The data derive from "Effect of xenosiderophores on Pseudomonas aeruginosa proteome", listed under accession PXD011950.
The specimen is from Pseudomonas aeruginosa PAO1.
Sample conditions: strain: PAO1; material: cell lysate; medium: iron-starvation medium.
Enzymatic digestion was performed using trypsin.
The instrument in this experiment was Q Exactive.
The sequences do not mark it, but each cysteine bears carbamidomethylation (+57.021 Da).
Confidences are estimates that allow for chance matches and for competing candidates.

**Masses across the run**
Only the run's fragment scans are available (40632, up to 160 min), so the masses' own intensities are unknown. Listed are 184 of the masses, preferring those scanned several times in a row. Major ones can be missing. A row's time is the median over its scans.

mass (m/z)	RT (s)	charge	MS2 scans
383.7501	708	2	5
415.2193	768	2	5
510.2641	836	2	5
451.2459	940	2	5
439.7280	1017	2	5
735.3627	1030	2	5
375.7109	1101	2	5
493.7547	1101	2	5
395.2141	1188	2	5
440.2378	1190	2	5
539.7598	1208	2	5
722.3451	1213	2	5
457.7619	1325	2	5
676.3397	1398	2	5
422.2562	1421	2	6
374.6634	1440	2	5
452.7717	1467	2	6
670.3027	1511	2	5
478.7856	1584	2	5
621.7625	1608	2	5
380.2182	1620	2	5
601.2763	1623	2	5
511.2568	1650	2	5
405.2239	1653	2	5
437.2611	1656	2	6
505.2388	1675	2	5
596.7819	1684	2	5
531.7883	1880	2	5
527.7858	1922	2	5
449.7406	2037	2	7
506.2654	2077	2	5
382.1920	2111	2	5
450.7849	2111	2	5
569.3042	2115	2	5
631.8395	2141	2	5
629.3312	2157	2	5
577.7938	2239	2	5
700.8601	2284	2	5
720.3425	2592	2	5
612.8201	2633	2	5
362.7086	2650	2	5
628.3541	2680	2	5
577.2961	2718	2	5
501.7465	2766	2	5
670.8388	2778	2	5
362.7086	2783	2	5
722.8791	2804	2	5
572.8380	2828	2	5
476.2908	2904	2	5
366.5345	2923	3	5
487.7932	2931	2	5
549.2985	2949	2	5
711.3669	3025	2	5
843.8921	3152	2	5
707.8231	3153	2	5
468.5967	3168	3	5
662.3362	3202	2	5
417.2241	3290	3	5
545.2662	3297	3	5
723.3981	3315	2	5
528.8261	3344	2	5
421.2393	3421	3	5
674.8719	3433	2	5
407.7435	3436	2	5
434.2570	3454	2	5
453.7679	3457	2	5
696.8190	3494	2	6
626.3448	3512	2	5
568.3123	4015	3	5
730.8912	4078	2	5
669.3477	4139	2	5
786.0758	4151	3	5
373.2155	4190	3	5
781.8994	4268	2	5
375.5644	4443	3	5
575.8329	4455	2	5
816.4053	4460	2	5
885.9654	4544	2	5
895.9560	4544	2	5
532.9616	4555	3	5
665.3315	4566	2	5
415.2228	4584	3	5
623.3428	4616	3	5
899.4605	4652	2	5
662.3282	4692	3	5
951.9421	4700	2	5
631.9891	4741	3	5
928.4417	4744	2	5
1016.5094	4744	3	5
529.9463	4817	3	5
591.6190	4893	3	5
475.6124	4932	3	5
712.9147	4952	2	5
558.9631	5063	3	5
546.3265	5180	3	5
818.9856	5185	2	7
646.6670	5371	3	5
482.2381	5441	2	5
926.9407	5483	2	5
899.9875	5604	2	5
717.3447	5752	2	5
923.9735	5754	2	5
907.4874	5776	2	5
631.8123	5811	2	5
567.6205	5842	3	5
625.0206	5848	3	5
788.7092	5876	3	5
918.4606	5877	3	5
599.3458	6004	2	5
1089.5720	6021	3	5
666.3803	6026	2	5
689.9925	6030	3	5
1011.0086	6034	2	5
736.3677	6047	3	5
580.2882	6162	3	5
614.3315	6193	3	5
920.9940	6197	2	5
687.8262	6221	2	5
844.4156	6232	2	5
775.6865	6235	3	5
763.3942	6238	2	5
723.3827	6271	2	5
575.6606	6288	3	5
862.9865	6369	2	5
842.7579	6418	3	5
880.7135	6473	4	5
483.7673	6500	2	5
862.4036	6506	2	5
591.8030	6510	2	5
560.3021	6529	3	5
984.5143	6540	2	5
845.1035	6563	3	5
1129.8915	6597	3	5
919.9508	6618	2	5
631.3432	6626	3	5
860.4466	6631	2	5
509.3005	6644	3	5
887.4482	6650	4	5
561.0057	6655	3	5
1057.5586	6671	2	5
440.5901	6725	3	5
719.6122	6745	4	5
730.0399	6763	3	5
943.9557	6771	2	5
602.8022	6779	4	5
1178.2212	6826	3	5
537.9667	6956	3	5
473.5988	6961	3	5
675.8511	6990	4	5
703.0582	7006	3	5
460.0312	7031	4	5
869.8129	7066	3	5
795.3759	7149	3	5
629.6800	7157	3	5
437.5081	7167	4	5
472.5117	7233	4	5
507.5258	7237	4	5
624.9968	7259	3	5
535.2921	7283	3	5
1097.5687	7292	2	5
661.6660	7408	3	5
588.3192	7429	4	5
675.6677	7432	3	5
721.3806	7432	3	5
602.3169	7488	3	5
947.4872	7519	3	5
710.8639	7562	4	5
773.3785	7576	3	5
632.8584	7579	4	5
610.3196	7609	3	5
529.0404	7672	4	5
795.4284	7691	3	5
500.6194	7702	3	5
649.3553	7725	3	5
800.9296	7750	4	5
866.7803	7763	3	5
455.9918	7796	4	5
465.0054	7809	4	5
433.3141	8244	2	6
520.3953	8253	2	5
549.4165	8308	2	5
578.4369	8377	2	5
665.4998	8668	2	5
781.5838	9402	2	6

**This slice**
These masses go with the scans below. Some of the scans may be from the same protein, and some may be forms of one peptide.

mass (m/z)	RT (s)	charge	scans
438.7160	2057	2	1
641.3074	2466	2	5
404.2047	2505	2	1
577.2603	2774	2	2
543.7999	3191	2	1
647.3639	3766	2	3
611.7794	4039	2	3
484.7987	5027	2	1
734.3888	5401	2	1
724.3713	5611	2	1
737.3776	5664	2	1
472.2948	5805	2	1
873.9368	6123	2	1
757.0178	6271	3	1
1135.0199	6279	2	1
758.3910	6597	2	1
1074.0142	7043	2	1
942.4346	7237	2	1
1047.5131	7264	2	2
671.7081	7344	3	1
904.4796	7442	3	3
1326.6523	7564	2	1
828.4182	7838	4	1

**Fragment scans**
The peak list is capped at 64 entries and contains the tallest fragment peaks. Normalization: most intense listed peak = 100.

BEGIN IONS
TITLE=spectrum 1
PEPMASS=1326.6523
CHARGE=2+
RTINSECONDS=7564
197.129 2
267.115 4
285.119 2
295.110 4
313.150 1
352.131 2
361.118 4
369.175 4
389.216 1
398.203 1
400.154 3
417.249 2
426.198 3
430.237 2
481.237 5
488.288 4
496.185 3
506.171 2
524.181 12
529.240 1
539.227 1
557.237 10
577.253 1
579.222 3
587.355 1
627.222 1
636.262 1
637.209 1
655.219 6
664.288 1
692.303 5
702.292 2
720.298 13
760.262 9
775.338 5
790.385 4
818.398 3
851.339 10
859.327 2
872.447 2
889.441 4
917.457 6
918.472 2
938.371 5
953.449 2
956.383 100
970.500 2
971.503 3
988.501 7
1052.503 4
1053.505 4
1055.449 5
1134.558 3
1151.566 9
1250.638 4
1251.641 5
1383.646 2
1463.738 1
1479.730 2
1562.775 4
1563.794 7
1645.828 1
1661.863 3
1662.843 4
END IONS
Assignments: none made
Call: no peptide assigned

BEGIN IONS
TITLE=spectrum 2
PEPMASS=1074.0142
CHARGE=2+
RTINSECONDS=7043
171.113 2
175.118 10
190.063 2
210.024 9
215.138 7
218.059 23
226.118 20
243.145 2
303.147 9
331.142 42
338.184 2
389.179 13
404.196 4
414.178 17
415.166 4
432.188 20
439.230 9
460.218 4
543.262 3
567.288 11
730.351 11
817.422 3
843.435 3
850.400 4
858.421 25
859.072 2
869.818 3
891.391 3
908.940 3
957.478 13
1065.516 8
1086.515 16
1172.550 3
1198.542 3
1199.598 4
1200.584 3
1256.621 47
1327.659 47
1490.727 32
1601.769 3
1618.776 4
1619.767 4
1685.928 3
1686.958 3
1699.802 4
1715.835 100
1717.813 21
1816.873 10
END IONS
Assignments:
175.118	y1
338.184	y2
439.230	y3
567.288	y4
730.351	y5
843.435	y6
957.478	y7
1086.515	y8
1199.598	y9
1256.621	y10
1327.659	y11
1490.727	y12
1618.776	y13
1715.835	y14
858.421	y14 2+
1816.873	y15
908.940	y15 2+
218.059	b2
331.142	b3
432.188	b4
891.391	b8
1601.769	y13-NH3
414.178	b4-H2O
1172.550	b11-H2O
190.063	a2
303.147	a3
404.196	a4
171.113	internal GL
215.138	internal LT
226.118	internal PQ
389.179	internal PQY
460.218	internal PQYA
1619.767	y13 isotope
Call: CGLTPQYAGLENLYQTYR
Match probability: 99%

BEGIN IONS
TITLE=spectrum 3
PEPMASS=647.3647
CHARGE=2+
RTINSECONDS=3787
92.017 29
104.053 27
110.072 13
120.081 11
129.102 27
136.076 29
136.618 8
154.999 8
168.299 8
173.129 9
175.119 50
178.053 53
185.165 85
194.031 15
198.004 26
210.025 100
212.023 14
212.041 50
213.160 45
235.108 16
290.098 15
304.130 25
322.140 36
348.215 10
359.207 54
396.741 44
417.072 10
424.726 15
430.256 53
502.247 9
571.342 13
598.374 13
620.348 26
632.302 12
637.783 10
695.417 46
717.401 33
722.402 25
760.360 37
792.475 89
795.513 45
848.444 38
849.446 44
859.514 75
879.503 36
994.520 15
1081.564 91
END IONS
Assignments:
175.119	y1
598.374	y6
695.417	y7
348.215	y7 2+
792.475	y8
396.741	y8 2+
879.503	y9
994.520	y10
1081.564	y11
213.160	b2
502.247	b5
185.165	a2
290.098	internal SDS
Call: VISDSPPPAAIAR
Match probability: 99%

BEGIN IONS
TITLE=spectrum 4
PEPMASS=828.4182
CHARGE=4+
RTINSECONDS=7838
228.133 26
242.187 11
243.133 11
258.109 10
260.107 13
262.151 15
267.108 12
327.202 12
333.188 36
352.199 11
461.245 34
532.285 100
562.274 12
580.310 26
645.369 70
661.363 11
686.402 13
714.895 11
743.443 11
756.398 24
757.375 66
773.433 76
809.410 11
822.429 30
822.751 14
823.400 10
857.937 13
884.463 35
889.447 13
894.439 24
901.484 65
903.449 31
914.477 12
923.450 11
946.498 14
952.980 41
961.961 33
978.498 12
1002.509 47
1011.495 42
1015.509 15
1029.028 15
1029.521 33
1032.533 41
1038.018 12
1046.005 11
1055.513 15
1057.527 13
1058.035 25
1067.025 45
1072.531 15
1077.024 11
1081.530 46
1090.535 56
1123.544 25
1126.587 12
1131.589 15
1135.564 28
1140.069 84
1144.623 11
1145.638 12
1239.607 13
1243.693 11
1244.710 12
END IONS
Assignments:
262.151	y2
333.188	y3
461.245	y4
532.285	y5
645.369	y6
773.433	y7
901.484	y8
1032.533	y9
1131.589	y10
1038.018	y19 2+
580.310	b5
823.400	b7
894.439	b8
1123.544	b11
562.274	b11 2+
961.961	b18 2+
1011.495	b19 2+
1090.535	b21 2+
1140.069	b22 2+
889.447	b25 3+
756.398	y7-NH3
884.463	y8-NH3
1015.509	y9-NH3
1029.028	y19-H2O 2+
1029.521	y19-NH3 2+
1002.509	b19-H2O 2+
1046.005	b20-H2O 2+
1081.530	b21-H2O 2+
260.107	internal MQ
Call: TLDHLDQATGALSAERENVSAVMQQLAQASR
Match probability: 98%

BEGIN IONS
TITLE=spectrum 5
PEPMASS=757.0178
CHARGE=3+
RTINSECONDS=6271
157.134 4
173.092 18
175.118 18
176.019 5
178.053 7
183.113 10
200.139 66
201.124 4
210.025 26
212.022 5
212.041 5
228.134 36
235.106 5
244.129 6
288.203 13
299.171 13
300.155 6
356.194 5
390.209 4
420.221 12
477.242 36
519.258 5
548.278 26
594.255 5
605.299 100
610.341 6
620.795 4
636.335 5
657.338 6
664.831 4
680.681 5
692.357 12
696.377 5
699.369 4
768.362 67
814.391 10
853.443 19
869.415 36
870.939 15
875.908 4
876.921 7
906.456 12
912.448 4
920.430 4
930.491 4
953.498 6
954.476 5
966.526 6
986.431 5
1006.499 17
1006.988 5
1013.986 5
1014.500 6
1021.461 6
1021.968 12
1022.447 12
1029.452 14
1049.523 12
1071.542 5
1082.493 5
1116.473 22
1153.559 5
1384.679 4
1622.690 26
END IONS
Assignments:
175.118	y1
420.221	y4
477.242	y5
548.278	y6
605.299	y7
768.362	y8
869.415	y9
1029.452	y10
1116.473	y11
1622.690	y15
1021.461	y19 2+
228.134	b2
299.171	b3
356.194	b4
519.258	b5
1006.499	b9
1153.559	b10
200.139	a2
235.106	internal FS
594.255	internal PDFFS
1021.968	y19 2+ isotope
Call: NLAGYKPDFFSCTYGAGGSTR
Match probability: 99%

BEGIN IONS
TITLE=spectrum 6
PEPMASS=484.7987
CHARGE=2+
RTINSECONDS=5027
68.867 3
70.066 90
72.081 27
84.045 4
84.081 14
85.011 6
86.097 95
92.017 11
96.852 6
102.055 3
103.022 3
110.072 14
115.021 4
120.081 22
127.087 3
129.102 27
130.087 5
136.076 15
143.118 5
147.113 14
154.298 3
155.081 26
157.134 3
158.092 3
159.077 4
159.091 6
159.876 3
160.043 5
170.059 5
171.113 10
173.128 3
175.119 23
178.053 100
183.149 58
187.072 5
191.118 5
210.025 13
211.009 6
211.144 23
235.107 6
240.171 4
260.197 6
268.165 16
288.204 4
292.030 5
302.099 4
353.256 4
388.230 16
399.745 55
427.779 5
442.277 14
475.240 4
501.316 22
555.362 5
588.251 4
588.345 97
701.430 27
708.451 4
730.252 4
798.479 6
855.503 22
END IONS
Assignments:
175.119	y1
388.230	y3
501.316	y4
588.345	y5
701.430	y6
798.479	y7
399.745	y7 2+
855.503	y8
171.113	b2
268.165	b3
158.092	y1-NH3
143.118	a2
240.171	a3
127.087	internal GP-CO
155.081	internal GP
183.149	internal PI-CO
211.144	internal PI
70.066	immonium P
72.081	immonium V
86.097	immonium L/I
Call: LGPISLVNR
Match probability: 99%

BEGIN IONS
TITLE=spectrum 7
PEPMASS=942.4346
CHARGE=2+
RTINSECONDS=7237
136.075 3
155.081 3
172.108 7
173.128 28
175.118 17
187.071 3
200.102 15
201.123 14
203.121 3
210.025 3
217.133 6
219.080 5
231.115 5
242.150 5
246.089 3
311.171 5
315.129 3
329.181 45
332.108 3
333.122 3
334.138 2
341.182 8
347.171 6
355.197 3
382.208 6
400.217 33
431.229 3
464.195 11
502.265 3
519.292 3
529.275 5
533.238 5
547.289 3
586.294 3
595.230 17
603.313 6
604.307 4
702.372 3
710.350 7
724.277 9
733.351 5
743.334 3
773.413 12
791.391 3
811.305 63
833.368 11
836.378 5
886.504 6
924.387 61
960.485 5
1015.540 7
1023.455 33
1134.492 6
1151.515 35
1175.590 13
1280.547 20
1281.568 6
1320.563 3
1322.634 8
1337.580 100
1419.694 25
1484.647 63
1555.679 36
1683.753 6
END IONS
Assignments:
175.118	y1
464.195	y3
595.230	y4
724.277	y5
811.305	y6
924.387	y7
1023.455	y8
1151.515	y9
1280.547	y10
1337.580	y11
1484.647	y12
1555.679	y13
1683.753	y14
201.123	b2
329.181	b3
400.217	b4
547.289	b5
604.307	b6
733.351	b7
960.485	b9
1134.492	y9-NH3
1320.563	y11-NH3
833.368	y14-H2O 2+
311.171	b3-H2O
382.208	b4-H2O
529.275	b5-H2O
586.294	b6-H2O
173.128	a2
519.292	a5
172.108	internal QA-CO
187.071	internal GE
200.102	internal QA
242.150	internal IQ
315.129	internal GEQ
334.138	internal FGE
347.171	internal QAF
Call: SIQAFGEQVISEMCER
Match probability: 99%

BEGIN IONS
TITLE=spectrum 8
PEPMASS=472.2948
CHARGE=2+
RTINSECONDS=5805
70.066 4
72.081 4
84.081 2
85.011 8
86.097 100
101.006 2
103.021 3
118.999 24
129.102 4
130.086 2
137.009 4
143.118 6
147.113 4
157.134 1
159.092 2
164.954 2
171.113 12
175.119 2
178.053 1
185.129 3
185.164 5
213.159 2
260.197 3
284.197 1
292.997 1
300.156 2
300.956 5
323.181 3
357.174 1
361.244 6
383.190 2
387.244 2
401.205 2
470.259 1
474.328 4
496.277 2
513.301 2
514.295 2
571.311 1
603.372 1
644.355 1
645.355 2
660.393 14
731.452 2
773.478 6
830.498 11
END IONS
Assignments:
147.113	y1
260.197	y2
660.393	y6
773.478	y7
387.244	y7 2+
830.498	y8
171.113	b2
284.197	b3
571.311	b6
129.102	y1-H2O
130.086	y1-NH3
496.277	b5-H2O
143.118	a2
300.156	internal EGL
401.205	internal GITE
84.081	immonium K-NH3
86.097	immonium L/I
Call: IGITEGLLK
Match probability: 70%
Not ruled out: IIGTEGLLK (prob. 5%)

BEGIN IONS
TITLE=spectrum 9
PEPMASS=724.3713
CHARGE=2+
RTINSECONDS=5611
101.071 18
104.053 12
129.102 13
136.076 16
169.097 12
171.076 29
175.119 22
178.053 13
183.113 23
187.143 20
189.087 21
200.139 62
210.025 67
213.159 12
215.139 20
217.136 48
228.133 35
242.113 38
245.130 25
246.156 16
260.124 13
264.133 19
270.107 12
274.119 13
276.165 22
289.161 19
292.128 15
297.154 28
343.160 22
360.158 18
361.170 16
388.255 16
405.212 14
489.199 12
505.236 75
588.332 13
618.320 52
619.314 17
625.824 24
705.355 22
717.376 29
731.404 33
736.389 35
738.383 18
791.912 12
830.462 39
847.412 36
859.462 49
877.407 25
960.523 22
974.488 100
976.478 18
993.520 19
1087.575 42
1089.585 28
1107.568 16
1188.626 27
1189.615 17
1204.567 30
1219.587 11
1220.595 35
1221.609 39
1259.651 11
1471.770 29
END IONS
Assignments:
175.119	y1
289.161	y2
505.236	y4
618.320	y5
731.404	y6
859.462	y7
974.488	y8
1087.575	y9
1188.626	y10
1259.651	y11
189.087	b2
260.124	b3
361.170	b4
171.076	b2-H2O
242.113	b3-H2O
343.160	b4-H2O
101.071	immonium Q
Call: TSATLDQLISENR
Match probability: 99%
Probable second peptide in the scan: NLNNYIEAEGLAK, 2+, precursor 724.87. Ions: b2 228.133, y4 388.255, y6 588.332, y7 717.376, y8 830.462, y9 993.520, y10 1107.568, y11 1221.609

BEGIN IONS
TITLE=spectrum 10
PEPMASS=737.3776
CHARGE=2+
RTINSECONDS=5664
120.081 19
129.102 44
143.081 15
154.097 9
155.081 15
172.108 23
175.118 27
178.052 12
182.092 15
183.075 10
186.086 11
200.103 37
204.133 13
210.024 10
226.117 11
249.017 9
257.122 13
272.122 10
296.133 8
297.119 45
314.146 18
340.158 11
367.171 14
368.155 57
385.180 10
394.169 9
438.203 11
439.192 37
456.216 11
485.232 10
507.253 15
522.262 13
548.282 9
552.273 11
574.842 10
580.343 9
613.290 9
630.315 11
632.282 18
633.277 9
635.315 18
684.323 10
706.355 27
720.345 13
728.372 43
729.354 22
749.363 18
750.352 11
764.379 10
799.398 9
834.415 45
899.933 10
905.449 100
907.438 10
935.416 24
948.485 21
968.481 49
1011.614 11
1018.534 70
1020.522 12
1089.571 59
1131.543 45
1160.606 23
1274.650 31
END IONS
Assignments:
175.118	y1
548.282	y4
635.315	y5
706.355	y6
834.415	y7
905.449	y8
1018.534	y9
1089.571	y10
1160.606	y11
1274.650	y12
200.103	b2
314.146	b3
385.180	b4
456.216	b5
182.092	b2-H2O
183.075	b2-NH3
296.133	b3-H2O
297.119	b3-NH3
367.171	b4-H2O
368.155	b4-NH3
439.192	b5-NH3
552.273	b6-NH3
172.108	a2
728.372	p-H2O 2+
143.081	internal AA
186.086	internal AN
257.122	internal ANA
Call: QANAALAQASELMR
Match probability: 99%

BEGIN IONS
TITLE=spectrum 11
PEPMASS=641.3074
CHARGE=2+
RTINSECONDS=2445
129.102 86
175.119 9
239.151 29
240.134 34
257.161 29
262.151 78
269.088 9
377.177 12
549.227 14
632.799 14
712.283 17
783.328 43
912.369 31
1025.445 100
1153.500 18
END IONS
Assignments:
175.119	y1
262.151	y2
377.177	y3
549.227	y5
712.283	y6
783.328	y7
912.369	y8
1025.445	y9
1153.500	y10
257.161	b2
239.151	b2-H2O
240.134	b2-NH3
632.799	p-NH3 2+
Call: KQLEAYGDDSR
Match probability: 99%

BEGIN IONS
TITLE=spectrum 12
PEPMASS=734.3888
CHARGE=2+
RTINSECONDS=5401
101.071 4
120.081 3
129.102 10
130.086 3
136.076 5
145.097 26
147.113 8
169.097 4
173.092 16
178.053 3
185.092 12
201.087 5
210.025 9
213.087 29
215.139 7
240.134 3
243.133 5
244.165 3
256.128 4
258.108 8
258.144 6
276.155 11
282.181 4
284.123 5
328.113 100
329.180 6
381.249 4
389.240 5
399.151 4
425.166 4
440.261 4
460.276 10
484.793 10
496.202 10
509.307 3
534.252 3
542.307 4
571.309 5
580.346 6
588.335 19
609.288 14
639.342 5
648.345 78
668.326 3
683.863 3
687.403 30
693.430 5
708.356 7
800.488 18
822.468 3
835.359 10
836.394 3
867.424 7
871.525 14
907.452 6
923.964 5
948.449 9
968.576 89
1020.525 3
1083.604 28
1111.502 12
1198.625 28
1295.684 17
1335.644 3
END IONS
Assignments:
147.113	y1
276.155	y2
389.240	y3
460.276	y4
588.335	y5
687.403	y6
800.488	y7
871.525	y8
968.576	y9
484.793	y9 2+
1083.604	y10
542.307	y10 2+
1198.625	y11
1295.684	y12
648.345	y12 2+
683.863	y13 2+
173.092	b2
129.102	y1-H2O
130.086	y1-NH3
258.144	y2-H2O
571.309	y5-NH3
639.342	y12-H2O 2+
145.097	a2
169.097	internal AP
185.092	internal PD-CO
213.087	internal PD
215.139	internal IE-CO
243.133	internal IE
282.181	internal PAL
284.123	internal APD
328.113	internal PDD
381.249	internal PALV
399.151	internal APDD
425.166	internal PDDP
496.202	internal PDDPA
509.307	internal PALVQ
580.346	internal PALVQA
609.288	internal PDDPAL
101.071	immonium Q
Call: TAPDDPALVQAIEK
Match probability: 99%

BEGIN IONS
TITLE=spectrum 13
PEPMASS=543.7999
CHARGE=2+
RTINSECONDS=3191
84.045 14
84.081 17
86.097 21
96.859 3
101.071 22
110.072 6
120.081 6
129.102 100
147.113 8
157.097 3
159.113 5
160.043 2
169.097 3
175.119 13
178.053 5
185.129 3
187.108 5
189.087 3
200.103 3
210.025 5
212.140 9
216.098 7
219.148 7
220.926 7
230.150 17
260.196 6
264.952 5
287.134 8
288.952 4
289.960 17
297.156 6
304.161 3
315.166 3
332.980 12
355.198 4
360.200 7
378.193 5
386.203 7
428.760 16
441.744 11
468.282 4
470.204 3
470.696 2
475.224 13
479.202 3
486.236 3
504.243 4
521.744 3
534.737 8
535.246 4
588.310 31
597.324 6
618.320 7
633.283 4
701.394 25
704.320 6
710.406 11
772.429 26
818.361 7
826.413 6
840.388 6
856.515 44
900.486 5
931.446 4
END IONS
Assignments:
175.119	y1
360.200	y3
475.224	y4
588.310	y5
701.394	y6
772.429	y7
900.486	y8
187.108	b2
315.166	b3
386.203	b4
441.744	y8-H2O 2+
169.097	b2-H2O
297.156	b3-H2O
159.113	a2
287.134	internal SQA
84.045	immonium Q-NH3
86.097	immonium L/I
101.071	immonium Q
Call: VSQAIIDNAR
Match probability: 99%
Probable second peptide in the scan: GVLNAEEAER, 2+, precursor 544.27. Ions: b2 157.097, y2 304.161, y4 504.243, y5 633.283, y6 704.320, y7 818.361, y8 931.446

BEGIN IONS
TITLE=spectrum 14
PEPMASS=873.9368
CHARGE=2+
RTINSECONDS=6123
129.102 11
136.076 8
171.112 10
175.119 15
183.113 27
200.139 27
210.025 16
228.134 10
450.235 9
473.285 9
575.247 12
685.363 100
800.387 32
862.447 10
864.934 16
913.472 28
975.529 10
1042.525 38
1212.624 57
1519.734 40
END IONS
Assignments:
175.119	y1
473.285	y4
685.363	y6
800.387	y7
913.472	y8
1042.525	y9
1212.624	y11
1519.734	y14
228.134	b2
575.247	b6-NH3
200.139	a2
864.934	p-H2O 2+
171.112	internal GL
136.076	immonium Y
Call: QVSGYGLEIDPDNIAR
Match probability: 99%

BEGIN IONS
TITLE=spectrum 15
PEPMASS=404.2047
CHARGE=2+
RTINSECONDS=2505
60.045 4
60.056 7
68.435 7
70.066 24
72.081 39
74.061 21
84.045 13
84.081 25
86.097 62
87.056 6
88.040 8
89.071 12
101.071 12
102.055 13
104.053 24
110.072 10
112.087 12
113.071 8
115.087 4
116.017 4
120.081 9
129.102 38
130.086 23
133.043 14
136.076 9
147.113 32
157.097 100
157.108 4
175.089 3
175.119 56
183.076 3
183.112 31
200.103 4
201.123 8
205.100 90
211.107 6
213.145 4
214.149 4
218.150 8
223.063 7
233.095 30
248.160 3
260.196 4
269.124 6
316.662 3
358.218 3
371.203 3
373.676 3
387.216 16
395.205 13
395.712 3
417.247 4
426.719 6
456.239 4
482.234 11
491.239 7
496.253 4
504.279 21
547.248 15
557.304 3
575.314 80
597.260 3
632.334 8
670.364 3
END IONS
Assignments:
175.119	y1
417.247	y3
504.279	y4
575.314	y5
233.095	b2
157.108	y1-H2O
557.304	y5-H2O
74.061	a1
205.100	a2
60.045	immonium S
84.045	immonium E-H2O
86.097	immonium L/I
102.055	immonium E
104.053	immonium M
112.087	immonium R-NH3
Call: TMASLER
Match probability: 95%

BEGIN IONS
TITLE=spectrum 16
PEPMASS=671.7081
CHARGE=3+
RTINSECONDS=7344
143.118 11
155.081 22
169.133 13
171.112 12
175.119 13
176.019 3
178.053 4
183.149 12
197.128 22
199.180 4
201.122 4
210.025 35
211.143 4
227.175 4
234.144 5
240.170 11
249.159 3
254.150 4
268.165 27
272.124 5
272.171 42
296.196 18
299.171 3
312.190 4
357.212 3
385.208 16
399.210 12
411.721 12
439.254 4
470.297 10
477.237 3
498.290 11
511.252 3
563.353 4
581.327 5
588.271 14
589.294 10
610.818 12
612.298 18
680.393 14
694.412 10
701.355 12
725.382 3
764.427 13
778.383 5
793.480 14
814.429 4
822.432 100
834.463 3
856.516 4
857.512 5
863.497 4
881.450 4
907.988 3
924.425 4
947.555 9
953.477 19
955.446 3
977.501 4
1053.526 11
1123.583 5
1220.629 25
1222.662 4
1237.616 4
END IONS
Assignments:
234.144	y2
511.252	y4
612.298	y5
725.382	y6
822.432	y7
411.721	y7 2+
953.477	y8
477.237	y8 2+
1123.583	y10
1220.629	y11
610.818	y11 2+
171.112	b2
385.208	b4
498.290	b5
694.412	b7
793.480	b8
947.555	b10
143.118	a2
357.212	a4
470.297	a5
155.081	internal PG
169.133	internal PV-CO
183.149	internal IP-CO
197.128	internal PV
211.143	internal IP
254.150	internal VPG
268.165	internal PGI
272.124	internal GVD
296.196	internal PVV
312.190	internal PIT
563.353	internal PVVPGI
589.294	internal PITNY
Call: LGVDIPVVPGIMPITNYSK
Match probability: 99%

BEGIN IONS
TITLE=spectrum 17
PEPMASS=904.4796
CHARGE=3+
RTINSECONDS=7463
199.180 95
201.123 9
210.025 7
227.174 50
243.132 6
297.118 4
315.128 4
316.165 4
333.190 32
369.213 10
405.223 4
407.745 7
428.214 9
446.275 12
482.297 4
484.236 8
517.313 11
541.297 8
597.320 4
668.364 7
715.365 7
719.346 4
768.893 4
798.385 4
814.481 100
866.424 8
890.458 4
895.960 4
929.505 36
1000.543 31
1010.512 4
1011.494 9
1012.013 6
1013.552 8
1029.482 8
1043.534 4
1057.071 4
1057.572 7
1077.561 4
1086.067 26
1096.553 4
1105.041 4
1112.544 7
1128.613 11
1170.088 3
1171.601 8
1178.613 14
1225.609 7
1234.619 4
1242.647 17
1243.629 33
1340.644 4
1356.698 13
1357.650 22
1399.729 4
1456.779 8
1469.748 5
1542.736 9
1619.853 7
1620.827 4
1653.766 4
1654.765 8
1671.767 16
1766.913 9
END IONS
Assignments:
333.190	y2
446.275	y3
517.313	y4
814.481	y7
407.745	y7 2+
929.505	y8
1000.543	y9
1128.613	y10
1242.647	y11
1456.779	y13
1619.853	y14
1766.913	y15
1086.067	y19 2+
1178.613	y22 2+
227.174	b2
541.297	b6
1356.698	b13
316.165	y2-NH3
1225.609	y11-NH3
1077.561	y19-NH3 2+
1170.088	y22-NH3 2+
1234.619	y23-NH3 2+
199.180	a2
201.123	internal SL
243.132	internal LE
315.128	internal QAD
369.213	internal PSLA
405.223	internal PGLH
482.297	internal PSLAI
Call: LLEGGAPGLHFYTLNQADPSLAIWK
Match probability: 99%

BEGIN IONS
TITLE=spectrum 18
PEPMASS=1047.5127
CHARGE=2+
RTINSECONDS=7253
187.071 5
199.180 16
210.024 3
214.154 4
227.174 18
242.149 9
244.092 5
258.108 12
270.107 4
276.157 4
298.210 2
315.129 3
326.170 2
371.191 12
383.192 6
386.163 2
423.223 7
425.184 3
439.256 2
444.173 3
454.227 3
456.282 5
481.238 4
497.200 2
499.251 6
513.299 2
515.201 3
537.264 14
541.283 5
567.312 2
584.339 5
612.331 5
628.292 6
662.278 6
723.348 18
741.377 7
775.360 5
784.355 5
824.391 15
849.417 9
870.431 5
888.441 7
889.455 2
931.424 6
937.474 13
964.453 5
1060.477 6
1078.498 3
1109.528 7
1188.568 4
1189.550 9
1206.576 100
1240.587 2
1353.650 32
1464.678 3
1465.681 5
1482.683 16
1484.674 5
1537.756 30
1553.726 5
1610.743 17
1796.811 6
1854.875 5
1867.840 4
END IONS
Assignments:
276.157	y2
423.223	y3
537.264	y4
723.348	y5
824.391	y6
937.474	y7
1109.528	y9
1206.576	y10
1353.650	y11
1482.683	y12
1553.726	y13
1610.743	y14
1796.811	y16
1867.840	y17
227.174	b2
298.210	b3
612.331	b7
741.377	b8
888.441	b9
1188.568	y10-H2O
1189.550	y10-NH3
1464.678	y12-H2O
870.431	b9-H2O
199.180	a2
584.339	a7
187.071	internal GE
242.149	internal LAG
244.092	internal GEG
258.108	internal AGE
270.107	internal PGD
315.129	internal AGEG
371.191	internal LAGE
383.192	internal PGDI
Call: LLAGEGAEFPGDITWNFEK
Match probability: 99%

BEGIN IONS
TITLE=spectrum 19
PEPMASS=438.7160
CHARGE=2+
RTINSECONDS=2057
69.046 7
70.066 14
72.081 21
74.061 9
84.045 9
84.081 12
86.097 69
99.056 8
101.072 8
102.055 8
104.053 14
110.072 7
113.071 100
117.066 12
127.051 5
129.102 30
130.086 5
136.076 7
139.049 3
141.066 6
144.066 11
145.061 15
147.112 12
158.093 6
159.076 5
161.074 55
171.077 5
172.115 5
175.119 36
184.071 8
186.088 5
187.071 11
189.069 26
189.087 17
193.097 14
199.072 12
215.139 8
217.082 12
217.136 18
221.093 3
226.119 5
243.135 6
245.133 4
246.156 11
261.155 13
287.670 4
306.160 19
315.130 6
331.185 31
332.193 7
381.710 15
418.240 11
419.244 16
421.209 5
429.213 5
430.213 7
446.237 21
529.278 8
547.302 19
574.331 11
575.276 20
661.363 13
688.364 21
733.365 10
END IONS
Assignments:
147.112	y1
261.155	y2
332.193	y3
446.237	y4
575.276	y5
688.364	y6
189.069	b2
129.102	y1-H2O
130.086	y1-NH3
429.213	y4-NH3
161.074	a2
315.130	internal ENA
84.045	immonium E-H2O
84.081	immonium K-NH3
86.097	immonium L/I
102.055	immonium E
104.053	immonium M
Call: GMLENANK
Match probability: 99%

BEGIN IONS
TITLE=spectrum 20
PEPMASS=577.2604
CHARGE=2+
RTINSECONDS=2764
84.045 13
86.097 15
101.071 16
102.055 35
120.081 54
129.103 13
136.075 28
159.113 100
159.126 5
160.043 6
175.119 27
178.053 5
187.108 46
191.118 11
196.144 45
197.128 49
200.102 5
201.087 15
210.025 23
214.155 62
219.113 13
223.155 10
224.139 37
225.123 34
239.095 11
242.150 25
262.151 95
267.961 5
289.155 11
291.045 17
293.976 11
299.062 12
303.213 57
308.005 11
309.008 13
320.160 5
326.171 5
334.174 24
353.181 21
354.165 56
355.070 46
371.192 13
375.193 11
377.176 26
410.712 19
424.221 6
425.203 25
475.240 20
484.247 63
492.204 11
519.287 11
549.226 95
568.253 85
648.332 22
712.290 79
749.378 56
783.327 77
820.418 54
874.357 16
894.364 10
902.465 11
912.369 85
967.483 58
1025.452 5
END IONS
Compared with scan 11, the neutral mass is about 128.09 Da lighter. Shared peaks include scan 11's y1, y2, y3, y5, y6, y7, y8 and y9.
Assignments:
175.119	y1
262.151	y2
377.176	y3
492.204	y4
549.226	y5
712.290	y6
783.327	y7
912.369	y8
1025.452	y9
242.150	b2
371.192	b3
894.364	y8-H2O
224.139	b2-H2O
225.123	b2-NH3
353.181	b3-H2O
354.165	b3-NH3
424.221	b4-H2O
425.203	b4-NH3
874.357	b8-H2O
101.071	a1
214.155	a2
568.253	p-H2O 2+
201.087	internal EA
84.045	immonium E-H2O
86.097	immonium L/I
102.055	immonium E
136.075	immonium Y
Call: QLEAYGDDSR
Match probability: 99%
Probable second peptide in the scan: SVFATETDKR, 2+, precursor 577.30. Ions: b2 187.108, y2 303.213, b3 334.174, y4 519.287, y5 648.332, y6 749.378, y7 820.418, y8 967.483

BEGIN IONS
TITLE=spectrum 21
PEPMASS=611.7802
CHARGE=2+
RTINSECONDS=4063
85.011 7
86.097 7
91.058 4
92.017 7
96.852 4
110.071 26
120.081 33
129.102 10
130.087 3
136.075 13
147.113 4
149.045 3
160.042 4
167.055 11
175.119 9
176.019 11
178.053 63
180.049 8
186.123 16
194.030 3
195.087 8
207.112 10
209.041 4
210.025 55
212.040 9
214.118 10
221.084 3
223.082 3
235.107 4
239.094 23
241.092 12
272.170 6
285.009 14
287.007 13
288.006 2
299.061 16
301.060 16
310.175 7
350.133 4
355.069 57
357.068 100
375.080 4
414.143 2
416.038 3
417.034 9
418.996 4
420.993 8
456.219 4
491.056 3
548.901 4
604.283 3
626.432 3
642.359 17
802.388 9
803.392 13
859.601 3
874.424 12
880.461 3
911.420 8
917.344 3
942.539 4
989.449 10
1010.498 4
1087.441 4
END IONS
Assignments:
175.119	y1
272.170	y2
642.359	y6
802.388	y7
235.107	b2
350.133	b3
207.112	a2
86.097	immonium L/I
120.081	immonium F
Call: FSDACGAELPR
Match probability: 90%

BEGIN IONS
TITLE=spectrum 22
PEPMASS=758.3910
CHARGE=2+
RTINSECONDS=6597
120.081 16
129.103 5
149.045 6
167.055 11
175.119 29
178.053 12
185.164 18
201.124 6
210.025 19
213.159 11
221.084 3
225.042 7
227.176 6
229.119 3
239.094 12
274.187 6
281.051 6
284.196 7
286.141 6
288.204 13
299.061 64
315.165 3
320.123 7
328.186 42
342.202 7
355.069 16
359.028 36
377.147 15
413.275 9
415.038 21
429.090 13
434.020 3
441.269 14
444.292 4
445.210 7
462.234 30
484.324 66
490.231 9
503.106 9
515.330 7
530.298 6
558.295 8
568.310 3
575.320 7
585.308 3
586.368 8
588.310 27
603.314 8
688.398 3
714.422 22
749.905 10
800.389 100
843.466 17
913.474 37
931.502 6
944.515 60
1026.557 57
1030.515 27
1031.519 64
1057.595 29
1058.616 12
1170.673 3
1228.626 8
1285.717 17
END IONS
Assignments:
175.119	y1
588.310	y5
800.389	y7
913.474	y8
1026.557	y9
320.123	b3
377.147	b4
490.231	b5
603.314	b6
585.308	b6-H2O
462.234	a5
575.320	a6
284.196	internal GIL
286.141	internal DGI
120.081	immonium F
Call: FGDGILLPDGQLDR
Match probability: 98%

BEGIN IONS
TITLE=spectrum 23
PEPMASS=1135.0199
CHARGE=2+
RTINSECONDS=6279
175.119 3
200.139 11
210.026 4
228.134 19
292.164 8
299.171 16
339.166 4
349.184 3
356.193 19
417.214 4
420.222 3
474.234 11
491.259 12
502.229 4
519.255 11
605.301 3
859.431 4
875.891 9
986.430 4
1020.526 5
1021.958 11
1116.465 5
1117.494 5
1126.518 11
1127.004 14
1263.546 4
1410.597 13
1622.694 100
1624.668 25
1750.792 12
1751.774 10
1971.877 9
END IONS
Same neutral mass as scan 5, in a different charge state and at about the same time. The peaks in common include scan 5's b3, b4, b5, y1, y4, y7, y11 and y15.
Assignments:
175.119	y1
420.222	y4
605.301	y7
1116.465	y11
1263.546	y12
1410.597	y13
1622.694	y15
1750.792	y16
875.891	y16 2+
228.134	b2
299.171	b3
356.193	b4
519.255	b5
859.431	b8
339.166	b4-NH3
502.229	b5-NH3
200.139	a2
491.259	a5
1126.518	p-NH3 2+
292.164	internal YK
Call: NLAGYKPDFFSCTYGAGGSTR
Match probability: 99%

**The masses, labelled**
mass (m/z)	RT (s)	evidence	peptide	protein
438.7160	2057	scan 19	GMLENANK	Mce/MlaD domain-containing protein (Q9HZ27)
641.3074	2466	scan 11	KQLEAYGDDSR	metF
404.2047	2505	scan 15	TMASLER	Mce/MlaD domain-containing protein (Q9HZ27)
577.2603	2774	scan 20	QLEAYGDDSR	metF
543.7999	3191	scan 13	VSQAIIDNAR	glpR
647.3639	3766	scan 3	VISDSPPPAAIAR	glpR
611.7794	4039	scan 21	FSDACGAELPR	metF
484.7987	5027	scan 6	LGPISLVNR	glpR
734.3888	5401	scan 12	TAPDDPALVQAIEK	Glutathione peroxidase (Q9I5A2)
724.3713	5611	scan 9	TSATLDQLISENR	Mce/MlaD domain-containing protein (Q9HZ27)
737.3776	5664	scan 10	QANAALAQASELMR	Mce/MlaD domain-containing protein (Q9HZ27)
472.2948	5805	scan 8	IGITEGLLK (uncertain)	-
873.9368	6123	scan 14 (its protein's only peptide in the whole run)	QVSGYGLEIDPDNIAR	Methionine biosynthesis protein MetW (Q9I6A6) (rests on one peptide)
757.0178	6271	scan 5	NLAGYKPDFFSCTYGAGGSTR	metF
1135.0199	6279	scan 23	NLAGYKPDFFSCTYGAGGSTR	metF
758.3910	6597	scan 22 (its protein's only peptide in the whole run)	FGDGILLPDGQLDR	coaE (rests on one peptide)
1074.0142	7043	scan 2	CGLTPQYAGLENLYQTYR	Glutathione peroxidase (Q9I5A2)
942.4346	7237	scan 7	SIQAFGEQVISEMCER	metF
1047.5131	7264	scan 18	LLAGEGAEFPGDITWNFEK	Glutathione peroxidase (Q9I5A2)
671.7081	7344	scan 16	LGVDIPVVPGIMPITNYSK	metF
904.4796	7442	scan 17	LLEGGAPGLHFYTLNQADPSLAIWK	metF
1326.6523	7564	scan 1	unassigned	-
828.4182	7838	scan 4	TLDHLDQATGALSAERENVSAVMQQLAQASR	Mce/MlaD domain-containing protein (Q9HZ27)

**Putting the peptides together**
- Scans 2, 12 and 18: 3 peptides of Glutathione peroxidase (PA0838, Q9I5A2). These scans cover residues 36-53, 109-127 and 144-157 of its 160 residues.
- Scans 3, 6 and 13: 3 peptides of Glycerol-3-phosphate regulon repressor (glpR, Q51391). These scans cover residues 190-199 and 218-239 of its 251 residues.
- Scans 4, 9, 10, 15 and 19: 5 peptides of Mce/MlaD domain-containing protein (PA3213, Q9HZ27). These scans cover residues 176-220 and 232-259 of its 312 residues.
- Scans 5, 7, 11, 16, 17, 20, 21 and 23: 7 peptides of Methylenetetrahydrofolate reductase (metF, Q9I687). These scans cover residues 38-58, 197-215, 219-229 and 233-284 of its 290 residues.